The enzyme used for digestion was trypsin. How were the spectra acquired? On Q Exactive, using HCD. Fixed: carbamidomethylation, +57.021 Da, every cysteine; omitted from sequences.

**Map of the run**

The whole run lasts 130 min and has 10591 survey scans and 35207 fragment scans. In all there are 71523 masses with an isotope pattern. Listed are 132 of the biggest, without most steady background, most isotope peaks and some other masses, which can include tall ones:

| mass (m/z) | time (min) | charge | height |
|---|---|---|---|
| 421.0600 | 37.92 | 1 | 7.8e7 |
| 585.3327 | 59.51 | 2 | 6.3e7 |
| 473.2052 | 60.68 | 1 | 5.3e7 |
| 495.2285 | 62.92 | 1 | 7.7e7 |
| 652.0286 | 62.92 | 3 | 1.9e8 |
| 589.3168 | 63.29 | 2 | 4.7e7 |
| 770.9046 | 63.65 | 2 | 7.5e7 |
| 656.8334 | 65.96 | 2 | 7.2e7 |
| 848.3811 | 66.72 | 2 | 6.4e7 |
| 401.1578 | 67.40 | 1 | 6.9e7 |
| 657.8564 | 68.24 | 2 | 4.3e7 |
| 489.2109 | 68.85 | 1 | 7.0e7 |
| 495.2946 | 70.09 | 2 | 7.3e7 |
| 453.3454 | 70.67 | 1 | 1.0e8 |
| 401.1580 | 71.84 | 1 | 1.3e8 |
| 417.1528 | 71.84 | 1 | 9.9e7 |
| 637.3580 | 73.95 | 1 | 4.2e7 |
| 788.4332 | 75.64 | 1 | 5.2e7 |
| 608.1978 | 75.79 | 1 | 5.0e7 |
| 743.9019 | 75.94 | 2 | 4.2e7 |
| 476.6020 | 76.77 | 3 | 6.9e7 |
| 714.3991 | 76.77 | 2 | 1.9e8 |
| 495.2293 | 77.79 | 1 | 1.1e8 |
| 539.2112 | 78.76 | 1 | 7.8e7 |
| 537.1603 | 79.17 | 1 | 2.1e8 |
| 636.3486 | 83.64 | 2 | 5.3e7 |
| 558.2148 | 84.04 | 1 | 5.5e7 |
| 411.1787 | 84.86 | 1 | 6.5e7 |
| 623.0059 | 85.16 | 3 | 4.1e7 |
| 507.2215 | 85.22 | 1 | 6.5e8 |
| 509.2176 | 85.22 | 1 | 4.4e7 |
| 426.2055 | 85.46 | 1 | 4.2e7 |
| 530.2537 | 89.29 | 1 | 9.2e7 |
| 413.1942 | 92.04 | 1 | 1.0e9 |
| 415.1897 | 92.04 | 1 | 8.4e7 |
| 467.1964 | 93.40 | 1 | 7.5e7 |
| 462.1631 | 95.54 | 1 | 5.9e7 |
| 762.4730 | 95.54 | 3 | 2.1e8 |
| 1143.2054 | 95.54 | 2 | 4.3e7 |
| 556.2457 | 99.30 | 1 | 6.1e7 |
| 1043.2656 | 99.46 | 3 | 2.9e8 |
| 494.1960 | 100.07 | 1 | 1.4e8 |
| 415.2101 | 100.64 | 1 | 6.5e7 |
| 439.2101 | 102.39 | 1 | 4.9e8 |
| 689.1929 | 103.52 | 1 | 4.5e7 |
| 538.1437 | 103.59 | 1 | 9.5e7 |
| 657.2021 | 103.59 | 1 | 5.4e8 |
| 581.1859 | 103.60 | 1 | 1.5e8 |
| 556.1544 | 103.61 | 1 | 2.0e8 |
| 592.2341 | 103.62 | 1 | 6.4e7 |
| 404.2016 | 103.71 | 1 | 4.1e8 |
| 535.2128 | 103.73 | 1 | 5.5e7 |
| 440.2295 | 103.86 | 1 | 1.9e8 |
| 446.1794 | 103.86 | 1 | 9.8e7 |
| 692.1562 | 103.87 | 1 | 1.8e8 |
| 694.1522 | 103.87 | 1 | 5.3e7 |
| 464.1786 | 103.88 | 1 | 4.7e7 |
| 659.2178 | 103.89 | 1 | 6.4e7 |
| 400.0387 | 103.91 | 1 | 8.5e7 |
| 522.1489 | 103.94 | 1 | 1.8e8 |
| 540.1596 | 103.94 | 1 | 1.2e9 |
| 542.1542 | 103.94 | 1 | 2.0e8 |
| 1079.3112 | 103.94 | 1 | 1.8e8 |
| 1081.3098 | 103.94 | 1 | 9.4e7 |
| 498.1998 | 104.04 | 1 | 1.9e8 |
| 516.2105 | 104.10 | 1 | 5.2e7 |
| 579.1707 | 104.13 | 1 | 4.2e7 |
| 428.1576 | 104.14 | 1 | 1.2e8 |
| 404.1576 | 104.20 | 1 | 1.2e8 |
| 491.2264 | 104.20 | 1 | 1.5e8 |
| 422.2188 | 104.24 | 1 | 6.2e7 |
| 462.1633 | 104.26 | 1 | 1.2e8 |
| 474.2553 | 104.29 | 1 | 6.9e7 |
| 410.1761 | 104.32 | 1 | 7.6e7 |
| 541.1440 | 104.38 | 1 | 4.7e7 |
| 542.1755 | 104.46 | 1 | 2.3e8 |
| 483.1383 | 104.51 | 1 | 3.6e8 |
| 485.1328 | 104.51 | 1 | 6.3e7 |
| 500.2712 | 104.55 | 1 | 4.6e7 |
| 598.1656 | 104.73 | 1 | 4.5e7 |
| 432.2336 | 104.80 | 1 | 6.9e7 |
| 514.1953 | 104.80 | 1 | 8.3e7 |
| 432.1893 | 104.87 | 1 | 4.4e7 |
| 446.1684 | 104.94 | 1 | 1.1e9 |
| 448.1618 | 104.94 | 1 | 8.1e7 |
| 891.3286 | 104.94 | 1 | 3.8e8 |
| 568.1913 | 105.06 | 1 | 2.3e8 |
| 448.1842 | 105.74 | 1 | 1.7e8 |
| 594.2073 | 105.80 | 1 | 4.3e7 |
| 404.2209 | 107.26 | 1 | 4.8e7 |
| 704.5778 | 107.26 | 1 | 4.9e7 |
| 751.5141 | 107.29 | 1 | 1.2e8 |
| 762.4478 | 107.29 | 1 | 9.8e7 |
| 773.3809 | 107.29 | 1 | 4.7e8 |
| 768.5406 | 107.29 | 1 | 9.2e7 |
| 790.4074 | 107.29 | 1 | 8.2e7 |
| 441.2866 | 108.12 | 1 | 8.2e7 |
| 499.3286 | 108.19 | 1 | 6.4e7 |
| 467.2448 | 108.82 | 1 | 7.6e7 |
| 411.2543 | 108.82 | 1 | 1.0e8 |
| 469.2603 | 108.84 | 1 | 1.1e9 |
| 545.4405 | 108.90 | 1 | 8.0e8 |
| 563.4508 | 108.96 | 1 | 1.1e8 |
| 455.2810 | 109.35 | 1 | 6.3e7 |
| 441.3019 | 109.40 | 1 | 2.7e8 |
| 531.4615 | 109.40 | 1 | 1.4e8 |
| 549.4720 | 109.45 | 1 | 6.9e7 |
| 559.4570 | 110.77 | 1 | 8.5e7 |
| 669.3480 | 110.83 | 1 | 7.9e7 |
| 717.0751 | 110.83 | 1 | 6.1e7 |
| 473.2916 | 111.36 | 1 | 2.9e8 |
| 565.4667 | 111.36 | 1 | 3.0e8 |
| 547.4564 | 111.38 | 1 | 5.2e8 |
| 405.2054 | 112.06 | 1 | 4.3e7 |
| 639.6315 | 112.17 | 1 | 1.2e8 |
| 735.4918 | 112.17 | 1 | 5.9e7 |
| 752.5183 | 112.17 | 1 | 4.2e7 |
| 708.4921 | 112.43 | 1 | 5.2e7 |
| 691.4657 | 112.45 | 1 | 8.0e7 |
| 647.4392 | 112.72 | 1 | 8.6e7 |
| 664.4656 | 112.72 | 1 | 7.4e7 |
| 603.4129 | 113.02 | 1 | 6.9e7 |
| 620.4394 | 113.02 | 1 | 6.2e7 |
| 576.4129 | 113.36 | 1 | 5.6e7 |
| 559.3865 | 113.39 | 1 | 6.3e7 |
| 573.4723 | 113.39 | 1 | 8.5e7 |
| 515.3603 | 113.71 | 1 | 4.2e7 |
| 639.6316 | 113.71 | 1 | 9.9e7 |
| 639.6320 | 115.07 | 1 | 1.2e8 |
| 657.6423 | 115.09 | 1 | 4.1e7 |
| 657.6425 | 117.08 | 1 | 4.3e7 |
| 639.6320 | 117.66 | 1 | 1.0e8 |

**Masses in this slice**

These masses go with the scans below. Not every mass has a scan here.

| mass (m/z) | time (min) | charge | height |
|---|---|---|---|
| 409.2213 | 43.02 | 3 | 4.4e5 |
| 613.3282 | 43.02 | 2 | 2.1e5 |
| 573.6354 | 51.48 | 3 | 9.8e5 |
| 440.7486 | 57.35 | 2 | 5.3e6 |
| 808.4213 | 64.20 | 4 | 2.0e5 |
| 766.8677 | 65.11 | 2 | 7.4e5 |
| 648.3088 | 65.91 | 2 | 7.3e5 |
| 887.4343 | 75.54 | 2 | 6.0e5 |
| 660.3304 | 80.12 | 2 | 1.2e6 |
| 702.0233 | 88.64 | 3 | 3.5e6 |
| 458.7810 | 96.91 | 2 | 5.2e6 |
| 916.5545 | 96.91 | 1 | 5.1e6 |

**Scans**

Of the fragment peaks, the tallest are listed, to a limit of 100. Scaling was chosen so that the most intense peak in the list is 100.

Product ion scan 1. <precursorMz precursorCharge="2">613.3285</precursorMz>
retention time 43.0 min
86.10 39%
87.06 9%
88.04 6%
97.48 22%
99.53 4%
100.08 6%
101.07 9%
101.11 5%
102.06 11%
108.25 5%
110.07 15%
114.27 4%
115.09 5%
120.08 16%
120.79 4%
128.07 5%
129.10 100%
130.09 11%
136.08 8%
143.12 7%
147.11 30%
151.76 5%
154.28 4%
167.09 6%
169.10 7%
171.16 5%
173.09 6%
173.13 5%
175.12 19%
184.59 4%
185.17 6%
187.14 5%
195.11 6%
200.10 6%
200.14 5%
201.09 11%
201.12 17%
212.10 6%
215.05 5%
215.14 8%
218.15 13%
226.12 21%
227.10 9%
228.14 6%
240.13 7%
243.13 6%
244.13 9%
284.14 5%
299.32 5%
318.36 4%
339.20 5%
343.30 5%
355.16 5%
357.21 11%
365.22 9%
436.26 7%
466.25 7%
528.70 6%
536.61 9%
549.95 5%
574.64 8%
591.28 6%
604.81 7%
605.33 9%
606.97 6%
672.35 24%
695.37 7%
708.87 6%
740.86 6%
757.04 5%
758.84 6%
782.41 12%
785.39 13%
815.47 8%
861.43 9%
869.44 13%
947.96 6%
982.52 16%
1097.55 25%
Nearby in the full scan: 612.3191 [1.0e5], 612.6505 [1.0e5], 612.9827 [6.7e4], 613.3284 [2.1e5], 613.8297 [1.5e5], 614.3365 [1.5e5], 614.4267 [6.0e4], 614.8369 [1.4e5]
Candidate peptides:
#1 KDLSSSTAAFAK | very high, 99%
Peak labels:
- 147.11: y1
- 218.15: y2
- 365.22: y3
- 436.26: y4
- 695.37: y7
- 782.41: y8
- 869.44: y9
- 982.52: y10
- 1097.55: y11
- 244.13: b2
- 357.21: b3
- 861.43: b9
- 129.10: y1-H2O
- 130.09: y1-NH3
- 200.14: y2-H2O
- 201.12: y2-NH3
- 226.12: b2-H2O
- 227.10: b2-NH3
- 339.20: b3-H2O
- 101.11: a1
- 604.81: precursor-NH3²⁺
- 86.10: imm. L/I
- 88.04: imm. D
- 120.08: imm. F

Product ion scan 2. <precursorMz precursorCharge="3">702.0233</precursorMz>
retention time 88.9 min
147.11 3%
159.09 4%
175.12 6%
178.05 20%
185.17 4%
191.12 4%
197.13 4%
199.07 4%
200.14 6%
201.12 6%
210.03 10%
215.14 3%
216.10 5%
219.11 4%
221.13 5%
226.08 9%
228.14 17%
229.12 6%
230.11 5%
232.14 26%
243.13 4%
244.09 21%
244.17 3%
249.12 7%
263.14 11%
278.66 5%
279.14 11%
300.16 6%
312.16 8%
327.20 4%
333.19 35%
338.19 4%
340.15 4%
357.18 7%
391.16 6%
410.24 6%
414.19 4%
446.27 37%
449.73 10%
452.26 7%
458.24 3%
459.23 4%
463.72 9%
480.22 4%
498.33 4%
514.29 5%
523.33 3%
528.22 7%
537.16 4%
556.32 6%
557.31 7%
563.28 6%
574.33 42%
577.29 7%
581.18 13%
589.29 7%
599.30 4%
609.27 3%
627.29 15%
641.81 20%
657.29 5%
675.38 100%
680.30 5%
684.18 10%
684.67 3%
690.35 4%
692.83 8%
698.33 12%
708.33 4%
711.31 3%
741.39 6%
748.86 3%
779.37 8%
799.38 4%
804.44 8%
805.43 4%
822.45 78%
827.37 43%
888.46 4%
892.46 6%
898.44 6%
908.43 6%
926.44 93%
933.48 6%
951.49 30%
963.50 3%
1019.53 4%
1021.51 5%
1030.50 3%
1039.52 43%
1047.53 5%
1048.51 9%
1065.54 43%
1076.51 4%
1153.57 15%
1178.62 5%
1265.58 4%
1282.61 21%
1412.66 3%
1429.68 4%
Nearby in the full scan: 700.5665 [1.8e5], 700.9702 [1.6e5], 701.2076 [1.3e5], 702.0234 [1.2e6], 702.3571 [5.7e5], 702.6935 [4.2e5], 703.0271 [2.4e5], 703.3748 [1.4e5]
Candidate peptides:
#1 FAGDHVAEVLNEFTQLTGR | very high, 99%
Peak labels:
- 175.12: y1
- 232.14: y2
- 333.19: y3
- 446.27: y4
- 574.33: y5
- 675.38: y6
- 338.19: y6²⁺
- 822.45: y7
- 951.49: y8
- 1065.54: y9
- 1178.62: y10
- 219.11: b2
- 391.16: b4
- 528.22: b5
- 627.29: b6
- 698.33: b7
- 827.37: b8
- 414.19: b8²⁺
- 926.44: b9
- 463.72: b9²⁺
- 1039.52: b10
- 1153.57: b11
- 577.29: b11²⁺
- 1282.61: b12
- 641.81: b12²⁺
- 1429.68: b13
- 556.32: y5-H2O
- 557.31: y5-NH3
- 278.66: y5-H2O²⁺
- 804.44: y7-H2O
- 805.43: y7-NH3
- 933.48: y8-H2O
- 1047.53: y9-H2O
- 1048.51: y9-NH3
- 908.43: b9-H2O
- 1021.51: b10-H2O
- 1265.58: b12-NH3
- 1412.66: b13-NH3
- 191.12: a2
- 599.30: a6
- 799.38: a8
- 898.44: a9
- 197.13: int(LT-H2O)
- 200.14: int(LN-CO)
- 201.12: int(EV-CO)
- 215.14: int(LT)
- 216.10: int(NE-CO)
- 221.13: int(FT-CO)
- 226.08: int(NE-H2O)
- 228.14: int(LN)
- 229.12: int(EV)
- 230.11: int(TQ)
- 244.09: int(NE)
- 249.12: int(FT)
- 300.16: int(VAE)
- 327.20: int(VLN)
- 357.18: int(LNE)

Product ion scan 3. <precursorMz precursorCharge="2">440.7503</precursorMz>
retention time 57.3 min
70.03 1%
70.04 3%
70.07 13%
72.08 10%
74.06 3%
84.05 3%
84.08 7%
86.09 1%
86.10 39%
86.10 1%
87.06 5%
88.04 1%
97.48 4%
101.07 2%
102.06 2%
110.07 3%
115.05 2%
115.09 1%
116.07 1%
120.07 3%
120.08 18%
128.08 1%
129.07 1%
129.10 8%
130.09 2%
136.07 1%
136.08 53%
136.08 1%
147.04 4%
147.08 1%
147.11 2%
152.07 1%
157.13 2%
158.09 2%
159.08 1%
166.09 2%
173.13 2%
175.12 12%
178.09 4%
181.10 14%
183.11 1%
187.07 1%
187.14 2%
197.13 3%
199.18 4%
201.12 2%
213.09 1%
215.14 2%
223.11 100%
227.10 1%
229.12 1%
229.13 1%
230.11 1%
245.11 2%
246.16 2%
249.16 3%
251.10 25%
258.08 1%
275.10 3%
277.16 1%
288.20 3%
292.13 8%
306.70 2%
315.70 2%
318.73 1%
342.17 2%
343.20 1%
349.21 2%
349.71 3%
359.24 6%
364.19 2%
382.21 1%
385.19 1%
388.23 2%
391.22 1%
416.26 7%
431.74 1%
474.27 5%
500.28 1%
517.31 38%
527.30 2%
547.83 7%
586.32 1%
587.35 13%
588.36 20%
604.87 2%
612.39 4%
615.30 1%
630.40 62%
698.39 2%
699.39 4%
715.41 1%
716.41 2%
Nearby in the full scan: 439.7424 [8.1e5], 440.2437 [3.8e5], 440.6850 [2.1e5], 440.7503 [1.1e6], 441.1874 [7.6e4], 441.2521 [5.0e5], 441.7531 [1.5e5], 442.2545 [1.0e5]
Candidate peptides:
#1 SYLTQLR | high, 90%
Peak labels:
- 175.12: y1
- 288.20: y2
- 416.26: y3
- 517.31: y4
- 630.40: y5
- 315.70: y5²⁺
- 251.10: b2
- 364.19: b3
- 158.09: y1-NH3
- 500.28: y4-NH3
- 612.39: y5-H2O
- 306.70: y5-H2O²⁺
- 388.23: y6-H2O²⁺
- 223.11: a2
- 431.74: precursor-H2O²⁺
- 187.14: int(LT-CO)
- 197.13: int(LT-H2O)
- 215.14: int(LT)
- 230.11: int(TQ)
- 249.16: int(YL-CO)
- 277.16: int(YL)
- 343.20: int(LTQ)
- 74.06: imm. T
- 84.05: imm. Q-NH3
- 86.10: imm. L/I
- 101.07: imm. Q
- 136.08: imm. Y

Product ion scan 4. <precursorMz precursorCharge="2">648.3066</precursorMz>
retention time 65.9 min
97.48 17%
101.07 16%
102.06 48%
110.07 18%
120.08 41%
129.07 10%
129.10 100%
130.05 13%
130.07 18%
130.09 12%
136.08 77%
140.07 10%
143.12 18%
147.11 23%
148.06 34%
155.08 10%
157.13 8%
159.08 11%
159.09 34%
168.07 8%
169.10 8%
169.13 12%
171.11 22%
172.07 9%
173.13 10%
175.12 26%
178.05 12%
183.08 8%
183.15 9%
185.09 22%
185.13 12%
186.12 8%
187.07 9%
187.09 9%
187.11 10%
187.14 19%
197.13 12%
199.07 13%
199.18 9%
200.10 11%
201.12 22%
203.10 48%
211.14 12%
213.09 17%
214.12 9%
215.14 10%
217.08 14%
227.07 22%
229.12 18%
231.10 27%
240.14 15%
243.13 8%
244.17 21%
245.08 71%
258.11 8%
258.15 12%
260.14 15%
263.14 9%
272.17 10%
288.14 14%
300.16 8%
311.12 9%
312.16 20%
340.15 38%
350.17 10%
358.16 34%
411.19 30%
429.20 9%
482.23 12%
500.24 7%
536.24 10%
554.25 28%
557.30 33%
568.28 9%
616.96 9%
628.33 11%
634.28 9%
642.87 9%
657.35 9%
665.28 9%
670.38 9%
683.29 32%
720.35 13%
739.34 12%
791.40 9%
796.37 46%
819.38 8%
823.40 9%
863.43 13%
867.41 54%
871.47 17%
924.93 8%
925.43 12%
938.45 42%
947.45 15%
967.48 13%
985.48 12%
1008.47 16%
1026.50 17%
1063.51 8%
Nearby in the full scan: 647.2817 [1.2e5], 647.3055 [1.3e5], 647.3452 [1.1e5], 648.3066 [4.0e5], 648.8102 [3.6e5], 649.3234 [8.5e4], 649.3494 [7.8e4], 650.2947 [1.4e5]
Candidate peptides:
#1 EDLAALEKDYE | low, 50%
#2 EDIAALEKDYE | low, 50%
The sequence fits with Ile and with Leu.
Peak labels under the best match:
- 148.06: y1
- 311.12: y2
- 554.25: y4
- 683.29: y5
- 796.37: y6
- 867.41: y7
- 938.45: y8
- 245.08: b2
- 358.16: b3
- 429.20: b4
- 500.24: b5
- 985.48: b9
- 130.05: y1-H2O
- 536.24: y4-H2O
- 665.28: y5-H2O
- 227.07: b2-H2O
- 340.15: b3-H2O
- 411.19: b4-H2O
- 482.23: b5-H2O
- 967.48: b9-H2O
- 102.06: a1
- 217.08: a2
- 300.16: int(DLA)
- 136.08: imm. Y

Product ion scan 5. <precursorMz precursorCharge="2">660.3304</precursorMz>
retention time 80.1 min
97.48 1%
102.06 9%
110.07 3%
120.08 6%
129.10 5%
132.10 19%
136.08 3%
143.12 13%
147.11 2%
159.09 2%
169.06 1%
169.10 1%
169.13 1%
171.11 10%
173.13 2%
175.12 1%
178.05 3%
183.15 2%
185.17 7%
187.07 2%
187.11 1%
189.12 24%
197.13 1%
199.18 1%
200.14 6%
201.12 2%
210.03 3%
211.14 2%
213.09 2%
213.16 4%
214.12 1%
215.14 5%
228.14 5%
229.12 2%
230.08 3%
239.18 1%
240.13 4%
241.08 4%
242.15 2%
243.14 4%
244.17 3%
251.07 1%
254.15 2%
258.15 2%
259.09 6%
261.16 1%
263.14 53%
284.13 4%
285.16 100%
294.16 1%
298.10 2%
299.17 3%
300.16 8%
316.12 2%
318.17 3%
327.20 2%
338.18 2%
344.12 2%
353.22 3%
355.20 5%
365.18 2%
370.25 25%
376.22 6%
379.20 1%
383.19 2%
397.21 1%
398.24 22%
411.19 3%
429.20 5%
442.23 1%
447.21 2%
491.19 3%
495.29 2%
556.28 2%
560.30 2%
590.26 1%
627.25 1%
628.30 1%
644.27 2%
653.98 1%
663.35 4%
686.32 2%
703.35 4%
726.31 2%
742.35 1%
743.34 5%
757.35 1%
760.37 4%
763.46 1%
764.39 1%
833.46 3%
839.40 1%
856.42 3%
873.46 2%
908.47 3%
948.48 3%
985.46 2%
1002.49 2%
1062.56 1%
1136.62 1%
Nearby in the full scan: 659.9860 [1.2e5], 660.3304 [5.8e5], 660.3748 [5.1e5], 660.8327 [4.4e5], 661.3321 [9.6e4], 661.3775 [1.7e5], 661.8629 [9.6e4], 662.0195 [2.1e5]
Candidate peptides:
#1 VINDNFGIEEGL | very high, 99%
Peak labels:
- 132.10: y1
- 189.12: y2
- 318.17: y3
- 447.21: y4
- 560.30: y5
- 764.39: y7
- 213.16: b2
- 327.20: b3
- 442.23: b4
- 556.28: b5
- 703.35: b6
- 760.37: b7
- 873.46: b8
- 1002.49: b9
- 171.11: y2-H2O
- 300.16: y3-H2O
- 429.20: y4-H2O
- 686.32: b6-NH3
- 742.35: b7-H2O
- 743.34: b7-NH3
- 856.42: b8-NH3
- 985.46: b9-NH3
- 185.17: a2
- 298.10: int(EEG-H2O)
- 316.12: int(EEG)
- 344.12: int(NDN)
- 491.19: int(NDNF)
- 102.06: imm. E
- 120.08: imm. F

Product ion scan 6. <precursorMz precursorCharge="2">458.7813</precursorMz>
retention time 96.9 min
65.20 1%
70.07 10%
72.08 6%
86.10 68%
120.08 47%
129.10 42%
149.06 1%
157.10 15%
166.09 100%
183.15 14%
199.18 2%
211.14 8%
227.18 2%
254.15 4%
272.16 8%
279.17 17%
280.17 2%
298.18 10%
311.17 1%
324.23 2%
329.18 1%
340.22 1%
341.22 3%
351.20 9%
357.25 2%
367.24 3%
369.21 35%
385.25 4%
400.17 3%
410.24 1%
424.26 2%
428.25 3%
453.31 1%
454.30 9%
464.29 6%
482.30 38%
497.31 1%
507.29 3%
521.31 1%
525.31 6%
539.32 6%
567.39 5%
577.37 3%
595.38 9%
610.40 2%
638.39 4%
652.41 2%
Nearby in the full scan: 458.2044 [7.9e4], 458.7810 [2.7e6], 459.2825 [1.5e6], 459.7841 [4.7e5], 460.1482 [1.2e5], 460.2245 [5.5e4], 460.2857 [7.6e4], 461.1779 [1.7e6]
Candidate peptides:
#1 GVPISAILF | very high, 99%
Peak labels:
- 166.09: y1
- 279.17: y2
- 157.10: b2
- 254.15: b3
- 367.24: b4
- 525.31: b6
- 638.39: b7
- 507.29: b6-H2O
- 129.10: a2
- 497.31: a6
- 610.40: a7
- 183.15: int(PI-CO)
- 199.18: int(IL-CO)
- 211.14: int(PI)
- 227.18: int(IL)
- 272.16: int(ISA)
- 280.17: int(PIS-H2O)
- 298.18: int(PIS)
- 369.21: int(PISA)
- 385.25: int(ISAI)
- 482.30: int(PISAI)
- 595.38: int(PISAIL)
- 70.07: imm. P
- 72.08: imm. V
- 86.10: imm. L/I
- 120.08: imm. F

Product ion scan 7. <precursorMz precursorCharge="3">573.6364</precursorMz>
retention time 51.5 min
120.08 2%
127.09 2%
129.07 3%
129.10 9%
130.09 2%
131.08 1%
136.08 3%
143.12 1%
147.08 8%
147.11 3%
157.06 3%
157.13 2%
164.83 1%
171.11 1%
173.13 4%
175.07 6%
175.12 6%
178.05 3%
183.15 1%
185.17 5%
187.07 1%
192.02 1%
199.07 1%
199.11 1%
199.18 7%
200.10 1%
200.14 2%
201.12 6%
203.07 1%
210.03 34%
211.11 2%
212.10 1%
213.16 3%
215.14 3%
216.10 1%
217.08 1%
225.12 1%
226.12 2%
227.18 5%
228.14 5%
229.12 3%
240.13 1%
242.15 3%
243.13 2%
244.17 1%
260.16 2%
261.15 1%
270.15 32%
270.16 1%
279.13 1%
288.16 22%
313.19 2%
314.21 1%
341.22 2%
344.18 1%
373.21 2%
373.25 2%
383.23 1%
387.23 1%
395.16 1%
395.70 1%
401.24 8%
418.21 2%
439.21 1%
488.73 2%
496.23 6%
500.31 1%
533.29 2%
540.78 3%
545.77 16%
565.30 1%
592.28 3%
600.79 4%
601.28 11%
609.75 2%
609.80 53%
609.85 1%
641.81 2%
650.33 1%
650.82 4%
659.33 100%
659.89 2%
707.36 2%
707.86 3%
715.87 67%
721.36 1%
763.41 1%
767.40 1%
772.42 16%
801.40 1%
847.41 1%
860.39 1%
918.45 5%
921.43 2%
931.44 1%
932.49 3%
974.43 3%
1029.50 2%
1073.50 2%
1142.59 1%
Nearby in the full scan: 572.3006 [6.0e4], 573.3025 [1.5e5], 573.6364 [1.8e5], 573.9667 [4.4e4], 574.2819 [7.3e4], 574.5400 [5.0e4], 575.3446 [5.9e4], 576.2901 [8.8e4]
Candidate peptides:
#1 SSLLVQVNSSERENR at M+1 | very high, 99%
Peak labels:
- 175.12: y1
- 418.21: y3
- 395.70: y6²⁺
- 439.21: y7²⁺
- 496.23: y8²⁺
- 545.77: y9²⁺
- 609.80: y10²⁺
- 659.33: y11²⁺
- 715.87: y12²⁺
- 772.42: y13²⁺
- 175.07: b2
- 288.16: b3
- 401.24: b4
- 500.31: b5
- 860.39: y7-NH3
- 974.43: y8-NH3
- 1073.50: y9-NH3
- 600.79: y10-H2O²⁺
- 601.28: y10-NH3²⁺
- 650.33: y11-H2O²⁺
- 650.82: y11-NH3²⁺
- 707.36: y12-NH3²⁺
- 763.41: y13-H2O²⁺
- 157.06: b2-H2O
- 270.15: b3-H2O
- 383.23: b4-H2O
- 147.08: a2
- 260.16: a3
- 373.25: a4
- 173.13: int(SL-CO)
- 185.17: int(LV-CO)
- 199.07: int(SE-H2O)
- 199.18: int(LL-CO)
- 200.14: int(VQ-CO)
- 201.12: int(SL)
- 213.16: int(LV)
- 217.08: int(SE)
- 227.18: int(LL)
- 228.14: int(VQ)
- 314.21: int(SLL)
- 341.22: int(LVQ)
- 707.86: y12-NH3²⁺ isotope

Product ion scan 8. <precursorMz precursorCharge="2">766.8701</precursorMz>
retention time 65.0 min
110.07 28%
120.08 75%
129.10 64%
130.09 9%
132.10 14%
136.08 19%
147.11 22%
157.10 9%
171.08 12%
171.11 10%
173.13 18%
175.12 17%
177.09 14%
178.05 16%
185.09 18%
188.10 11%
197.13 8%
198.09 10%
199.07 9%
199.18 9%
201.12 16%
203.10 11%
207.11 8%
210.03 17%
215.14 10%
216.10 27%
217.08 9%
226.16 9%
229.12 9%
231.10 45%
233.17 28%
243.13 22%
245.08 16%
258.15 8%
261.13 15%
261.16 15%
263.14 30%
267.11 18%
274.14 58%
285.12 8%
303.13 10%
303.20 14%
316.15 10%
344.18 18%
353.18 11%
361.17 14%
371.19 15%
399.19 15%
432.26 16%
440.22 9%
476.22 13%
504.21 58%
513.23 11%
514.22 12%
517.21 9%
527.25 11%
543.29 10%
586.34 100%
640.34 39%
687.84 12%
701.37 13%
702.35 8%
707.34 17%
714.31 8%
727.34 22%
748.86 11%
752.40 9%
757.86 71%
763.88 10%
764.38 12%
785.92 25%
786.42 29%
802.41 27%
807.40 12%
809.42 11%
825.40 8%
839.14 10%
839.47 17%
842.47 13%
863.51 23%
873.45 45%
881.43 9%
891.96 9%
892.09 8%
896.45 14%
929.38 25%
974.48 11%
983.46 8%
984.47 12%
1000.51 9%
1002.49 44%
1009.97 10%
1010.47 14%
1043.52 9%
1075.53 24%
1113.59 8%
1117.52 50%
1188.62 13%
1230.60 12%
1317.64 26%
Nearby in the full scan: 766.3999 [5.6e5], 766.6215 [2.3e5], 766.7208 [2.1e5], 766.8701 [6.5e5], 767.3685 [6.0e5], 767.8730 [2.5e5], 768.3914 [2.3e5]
Candidate peptides:
#1 QSSLDEATDPWGVK | very high, 99%
Peak labels:
- 147.11: y1
- 303.20: y3
- 586.34: y5
- 701.37: y6
- 802.41: y7
- 873.45: y8
- 1002.49: y9
- 1117.52: y10
- 1230.60: y11
- 1317.64: y12
- 216.10: b2
- 303.13: b3
- 129.10: y1-H2O
- 130.09: y1-NH3
- 198.09: b2-H2O
- 199.07: b2-NH3
- 285.12: b3-H2O
- 399.19: b4-NH3
- 513.23: b5-H2O
- 514.22: b5-NH3
- 929.38: b9-H2O
- 188.10: a2
- 757.86: precursor-H2O²⁺
- 316.15: int(SLD)

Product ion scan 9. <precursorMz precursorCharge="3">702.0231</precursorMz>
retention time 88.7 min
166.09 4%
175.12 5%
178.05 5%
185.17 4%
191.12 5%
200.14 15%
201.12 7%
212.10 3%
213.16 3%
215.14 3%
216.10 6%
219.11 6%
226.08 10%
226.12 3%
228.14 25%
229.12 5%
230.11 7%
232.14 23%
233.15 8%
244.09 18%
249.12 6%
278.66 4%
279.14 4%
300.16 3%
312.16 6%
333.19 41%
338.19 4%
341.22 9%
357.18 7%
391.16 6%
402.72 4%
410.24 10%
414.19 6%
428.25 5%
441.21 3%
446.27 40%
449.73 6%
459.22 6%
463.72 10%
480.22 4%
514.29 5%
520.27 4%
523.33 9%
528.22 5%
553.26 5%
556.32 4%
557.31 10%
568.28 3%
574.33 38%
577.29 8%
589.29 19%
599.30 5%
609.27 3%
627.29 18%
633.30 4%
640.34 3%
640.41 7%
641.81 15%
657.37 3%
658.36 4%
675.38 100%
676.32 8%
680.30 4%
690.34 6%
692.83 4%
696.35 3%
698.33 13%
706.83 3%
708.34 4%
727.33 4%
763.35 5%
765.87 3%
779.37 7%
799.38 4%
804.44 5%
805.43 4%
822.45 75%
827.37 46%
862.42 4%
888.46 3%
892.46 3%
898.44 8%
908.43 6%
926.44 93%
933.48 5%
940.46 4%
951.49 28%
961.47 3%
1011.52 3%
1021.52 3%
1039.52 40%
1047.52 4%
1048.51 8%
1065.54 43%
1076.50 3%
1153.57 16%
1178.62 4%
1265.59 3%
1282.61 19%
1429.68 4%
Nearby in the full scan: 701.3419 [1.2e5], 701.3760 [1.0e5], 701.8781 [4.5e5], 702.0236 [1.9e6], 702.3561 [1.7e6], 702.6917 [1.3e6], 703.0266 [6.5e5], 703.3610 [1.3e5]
Same precursor as scan 2 and at about the same time. The peaks in common include that scan's y4, y5, y6, y6²⁺, y7, y8, y9 and y10.
Candidate peptides:
#1 FAGDHVAEVLNEFTQLTGR | very high, 99%
Peak labels:
- 175.12: y1
- 232.14: y2
- 333.19: y3
- 446.27: y4
- 574.33: y5
- 675.38: y6
- 338.19: y6²⁺
- 822.45: y7
- 951.49: y8
- 1065.54: y9
- 1178.62: y10
- 219.11: b2
- 391.16: b4
- 528.22: b5
- 627.29: b6
- 698.33: b7
- 827.37: b8
- 414.19: b8²⁺
- 926.44: b9
- 463.72: b9²⁺
- 1039.52: b10
- 520.27: b10²⁺
- 1153.57: b11
- 577.29: b11²⁺
- 1282.61: b12
- 641.81: b12²⁺
- 1429.68: b13
- 765.87: b14²⁺
- 556.32: y5-H2O
- 557.31: y5-NH3
- 278.66: y5-H2O²⁺
- 657.37: y6-H2O
- 658.36: y6-NH3
- 804.44: y7-H2O
- 805.43: y7-NH3
- 402.72: y7-H2O²⁺
- 933.48: y8-H2O
- 1047.52: y9-H2O
- 1048.51: y9-NH3
- 908.43: b9-H2O
- 1021.52: b10-H2O
- 568.28: b11-H2O²⁺
- 1265.59: b12-NH3
- 633.30: b12-NH3²⁺
- 706.83: b13-NH3²⁺
- 191.12: a2
- 599.30: a6
- 799.38: a8
- 898.44: a9
- 1011.52: a10
- 696.35: precursor-NH3³⁺
- 185.17: int(VL-CO)
- 200.14: int(LN-CO)
- 201.12: int(EV-CO)
- 212.10: int(TQ-H2O)
- 213.16: int(VL)
- 215.14: int(LT)
- 216.10: int(NE-CO)
- 226.08: int(NE-H2O)
- 228.14: int(LN)
- 229.12: int(EV)
- 230.11: int(TQ)
- 244.09: int(NE)
- 249.12: int(FT)
- 300.16: int(VAE)
- 357.18: int(LNE)

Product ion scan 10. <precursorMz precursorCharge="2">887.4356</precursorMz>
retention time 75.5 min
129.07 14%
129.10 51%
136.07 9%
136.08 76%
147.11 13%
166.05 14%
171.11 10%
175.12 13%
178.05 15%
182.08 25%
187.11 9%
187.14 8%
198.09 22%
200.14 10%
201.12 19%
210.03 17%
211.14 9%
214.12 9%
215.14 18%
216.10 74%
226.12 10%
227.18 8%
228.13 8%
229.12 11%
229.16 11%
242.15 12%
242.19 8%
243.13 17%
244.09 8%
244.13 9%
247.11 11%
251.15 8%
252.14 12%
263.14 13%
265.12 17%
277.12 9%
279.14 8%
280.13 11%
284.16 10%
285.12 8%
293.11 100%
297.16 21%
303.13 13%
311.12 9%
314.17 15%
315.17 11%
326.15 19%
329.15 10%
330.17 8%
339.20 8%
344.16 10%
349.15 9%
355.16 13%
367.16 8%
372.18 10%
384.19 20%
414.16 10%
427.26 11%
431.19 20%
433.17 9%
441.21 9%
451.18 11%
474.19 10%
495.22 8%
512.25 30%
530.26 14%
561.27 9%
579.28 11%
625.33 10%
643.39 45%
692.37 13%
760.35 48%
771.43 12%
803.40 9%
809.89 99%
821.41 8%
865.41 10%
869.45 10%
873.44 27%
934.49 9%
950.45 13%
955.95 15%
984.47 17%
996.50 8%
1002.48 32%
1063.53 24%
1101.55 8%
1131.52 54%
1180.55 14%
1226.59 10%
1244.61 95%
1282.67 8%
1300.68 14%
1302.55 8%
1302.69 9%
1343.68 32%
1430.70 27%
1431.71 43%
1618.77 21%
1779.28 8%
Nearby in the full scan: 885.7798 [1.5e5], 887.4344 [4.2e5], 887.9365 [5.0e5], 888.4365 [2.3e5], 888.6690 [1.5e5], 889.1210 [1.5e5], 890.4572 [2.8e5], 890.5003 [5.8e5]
Candidate peptides:
#1 GASQSVLEELKGTYEY | very high, 99%
Peak labels:
- 182.08: y1
- 311.12: y2
- 474.19: y3
- 760.35: y6
- 873.44: y7
- 1002.48: y8
- 1131.52: y9
- 1244.61: y10
- 1343.68: y11
- 1430.70: y12
- 129.07: b2
- 216.10: b3
- 344.16: b4
- 431.19: b5
- 530.26: b6
- 1300.68: b13
- 293.11: y2-H2O
- 984.47: y8-H2O
- 1226.59: y10-H2O
- 198.09: b3-H2O
- 326.15: b4-H2O
- 414.16: b5-NH3
- 512.25: b6-H2O
- 625.33: b7-H2O
- 996.50: b10-H2O
- 1282.67: b13-H2O
- 187.11: int(SV)
- 215.14: int(LE-CO)
- 242.19: int(LK)
- 243.13: int(LE)
- 247.11: int(TY-H2O)
- 265.12: int(TY)
- 285.12: int(SQS-H2O)
- 297.16: int(QSV-H2O)
- 303.13: int(SQS)
- 315.17: int(QSV)
- 372.18: int(LEE)
- 451.18: int(GTYE)
- 136.08: imm. Y
- 1431.71: y12 isotope

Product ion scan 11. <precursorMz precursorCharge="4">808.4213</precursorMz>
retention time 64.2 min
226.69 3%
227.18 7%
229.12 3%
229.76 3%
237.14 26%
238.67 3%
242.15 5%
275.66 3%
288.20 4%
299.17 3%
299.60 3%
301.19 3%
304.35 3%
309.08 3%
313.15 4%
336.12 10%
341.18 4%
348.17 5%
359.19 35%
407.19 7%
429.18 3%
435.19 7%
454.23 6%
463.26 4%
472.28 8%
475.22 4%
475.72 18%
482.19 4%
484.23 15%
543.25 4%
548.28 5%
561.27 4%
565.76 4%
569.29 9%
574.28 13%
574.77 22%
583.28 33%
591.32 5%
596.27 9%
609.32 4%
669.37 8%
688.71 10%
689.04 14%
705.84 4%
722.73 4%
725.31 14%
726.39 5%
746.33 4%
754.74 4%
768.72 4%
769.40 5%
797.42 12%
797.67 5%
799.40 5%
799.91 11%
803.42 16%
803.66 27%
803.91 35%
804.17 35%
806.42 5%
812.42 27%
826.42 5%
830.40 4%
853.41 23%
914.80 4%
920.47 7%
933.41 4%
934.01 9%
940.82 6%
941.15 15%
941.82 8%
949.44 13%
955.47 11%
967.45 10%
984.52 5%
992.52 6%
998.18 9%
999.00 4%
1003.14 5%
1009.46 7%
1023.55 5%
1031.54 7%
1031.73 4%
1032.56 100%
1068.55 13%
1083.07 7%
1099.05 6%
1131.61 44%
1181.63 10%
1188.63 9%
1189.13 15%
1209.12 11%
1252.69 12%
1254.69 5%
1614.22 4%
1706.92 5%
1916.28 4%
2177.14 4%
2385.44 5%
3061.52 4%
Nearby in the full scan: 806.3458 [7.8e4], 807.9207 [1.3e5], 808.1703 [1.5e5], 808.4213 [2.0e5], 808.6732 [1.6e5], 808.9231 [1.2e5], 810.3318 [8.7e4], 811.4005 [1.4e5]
Candidate peptides:
#1 HVETEEKNPTPTAQTLREELLPDELPDK at M+1 | high, 90%
Peak labels:
- 359.19: y3
- 472.28: y4
- 934.01: y16²⁺
- 984.52: y17²⁺
- 689.04: y18³⁺
- 722.73: y19³⁺
- 1189.13: y21²⁺
- 1031.54: y27³⁺
- 237.14: b2
- 596.27: b5
- 725.31: b6
- 853.41: b7
- 967.45: b8
- 484.23: b8²⁺
- 583.28: b10²⁺
- 768.72: b20³⁺
- 1209.12: b21²⁺
- 806.42: b21³⁺
- 341.18: y3-H2O
- 348.17: b3-H2O
- 949.44: b8-H2O
- 475.22: b8-H2O²⁺
- 475.72: b8-NH3²⁺
- 574.28: b10-H2O²⁺
- 574.77: b10-NH3²⁺
- 803.66: precursor-H2O⁴⁺
- 803.91: precursor-NH3⁴⁺
- 313.15: int(NPT)
- 804.17: precursor-NH3⁴⁺ isotope

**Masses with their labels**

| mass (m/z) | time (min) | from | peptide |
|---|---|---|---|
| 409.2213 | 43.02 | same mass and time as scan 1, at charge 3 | KDLSSSTAAFAK |
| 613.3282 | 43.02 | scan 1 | KDLSSSTAAFAK |
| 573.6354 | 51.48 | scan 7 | SSLLVQVNSSERENR at M+1 |
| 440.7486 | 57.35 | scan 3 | SYLTQLR |
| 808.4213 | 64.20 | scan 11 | HVETEEKNPTPTAQTLREELLPDELPDK at M+1 |
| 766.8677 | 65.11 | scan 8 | QSSLDEATDPWGVK |
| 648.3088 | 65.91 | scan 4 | EDLAALEKDYE (I or L uncertain) |
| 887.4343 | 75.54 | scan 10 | GASQSVLEELKGTYEY |
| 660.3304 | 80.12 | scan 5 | VINDNFGIEEGL |
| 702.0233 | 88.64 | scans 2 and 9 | FAGDHVAEVLNEFTQLTGR |
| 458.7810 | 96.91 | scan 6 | GVPISAILF |
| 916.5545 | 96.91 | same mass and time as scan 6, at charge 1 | GVPISAILF |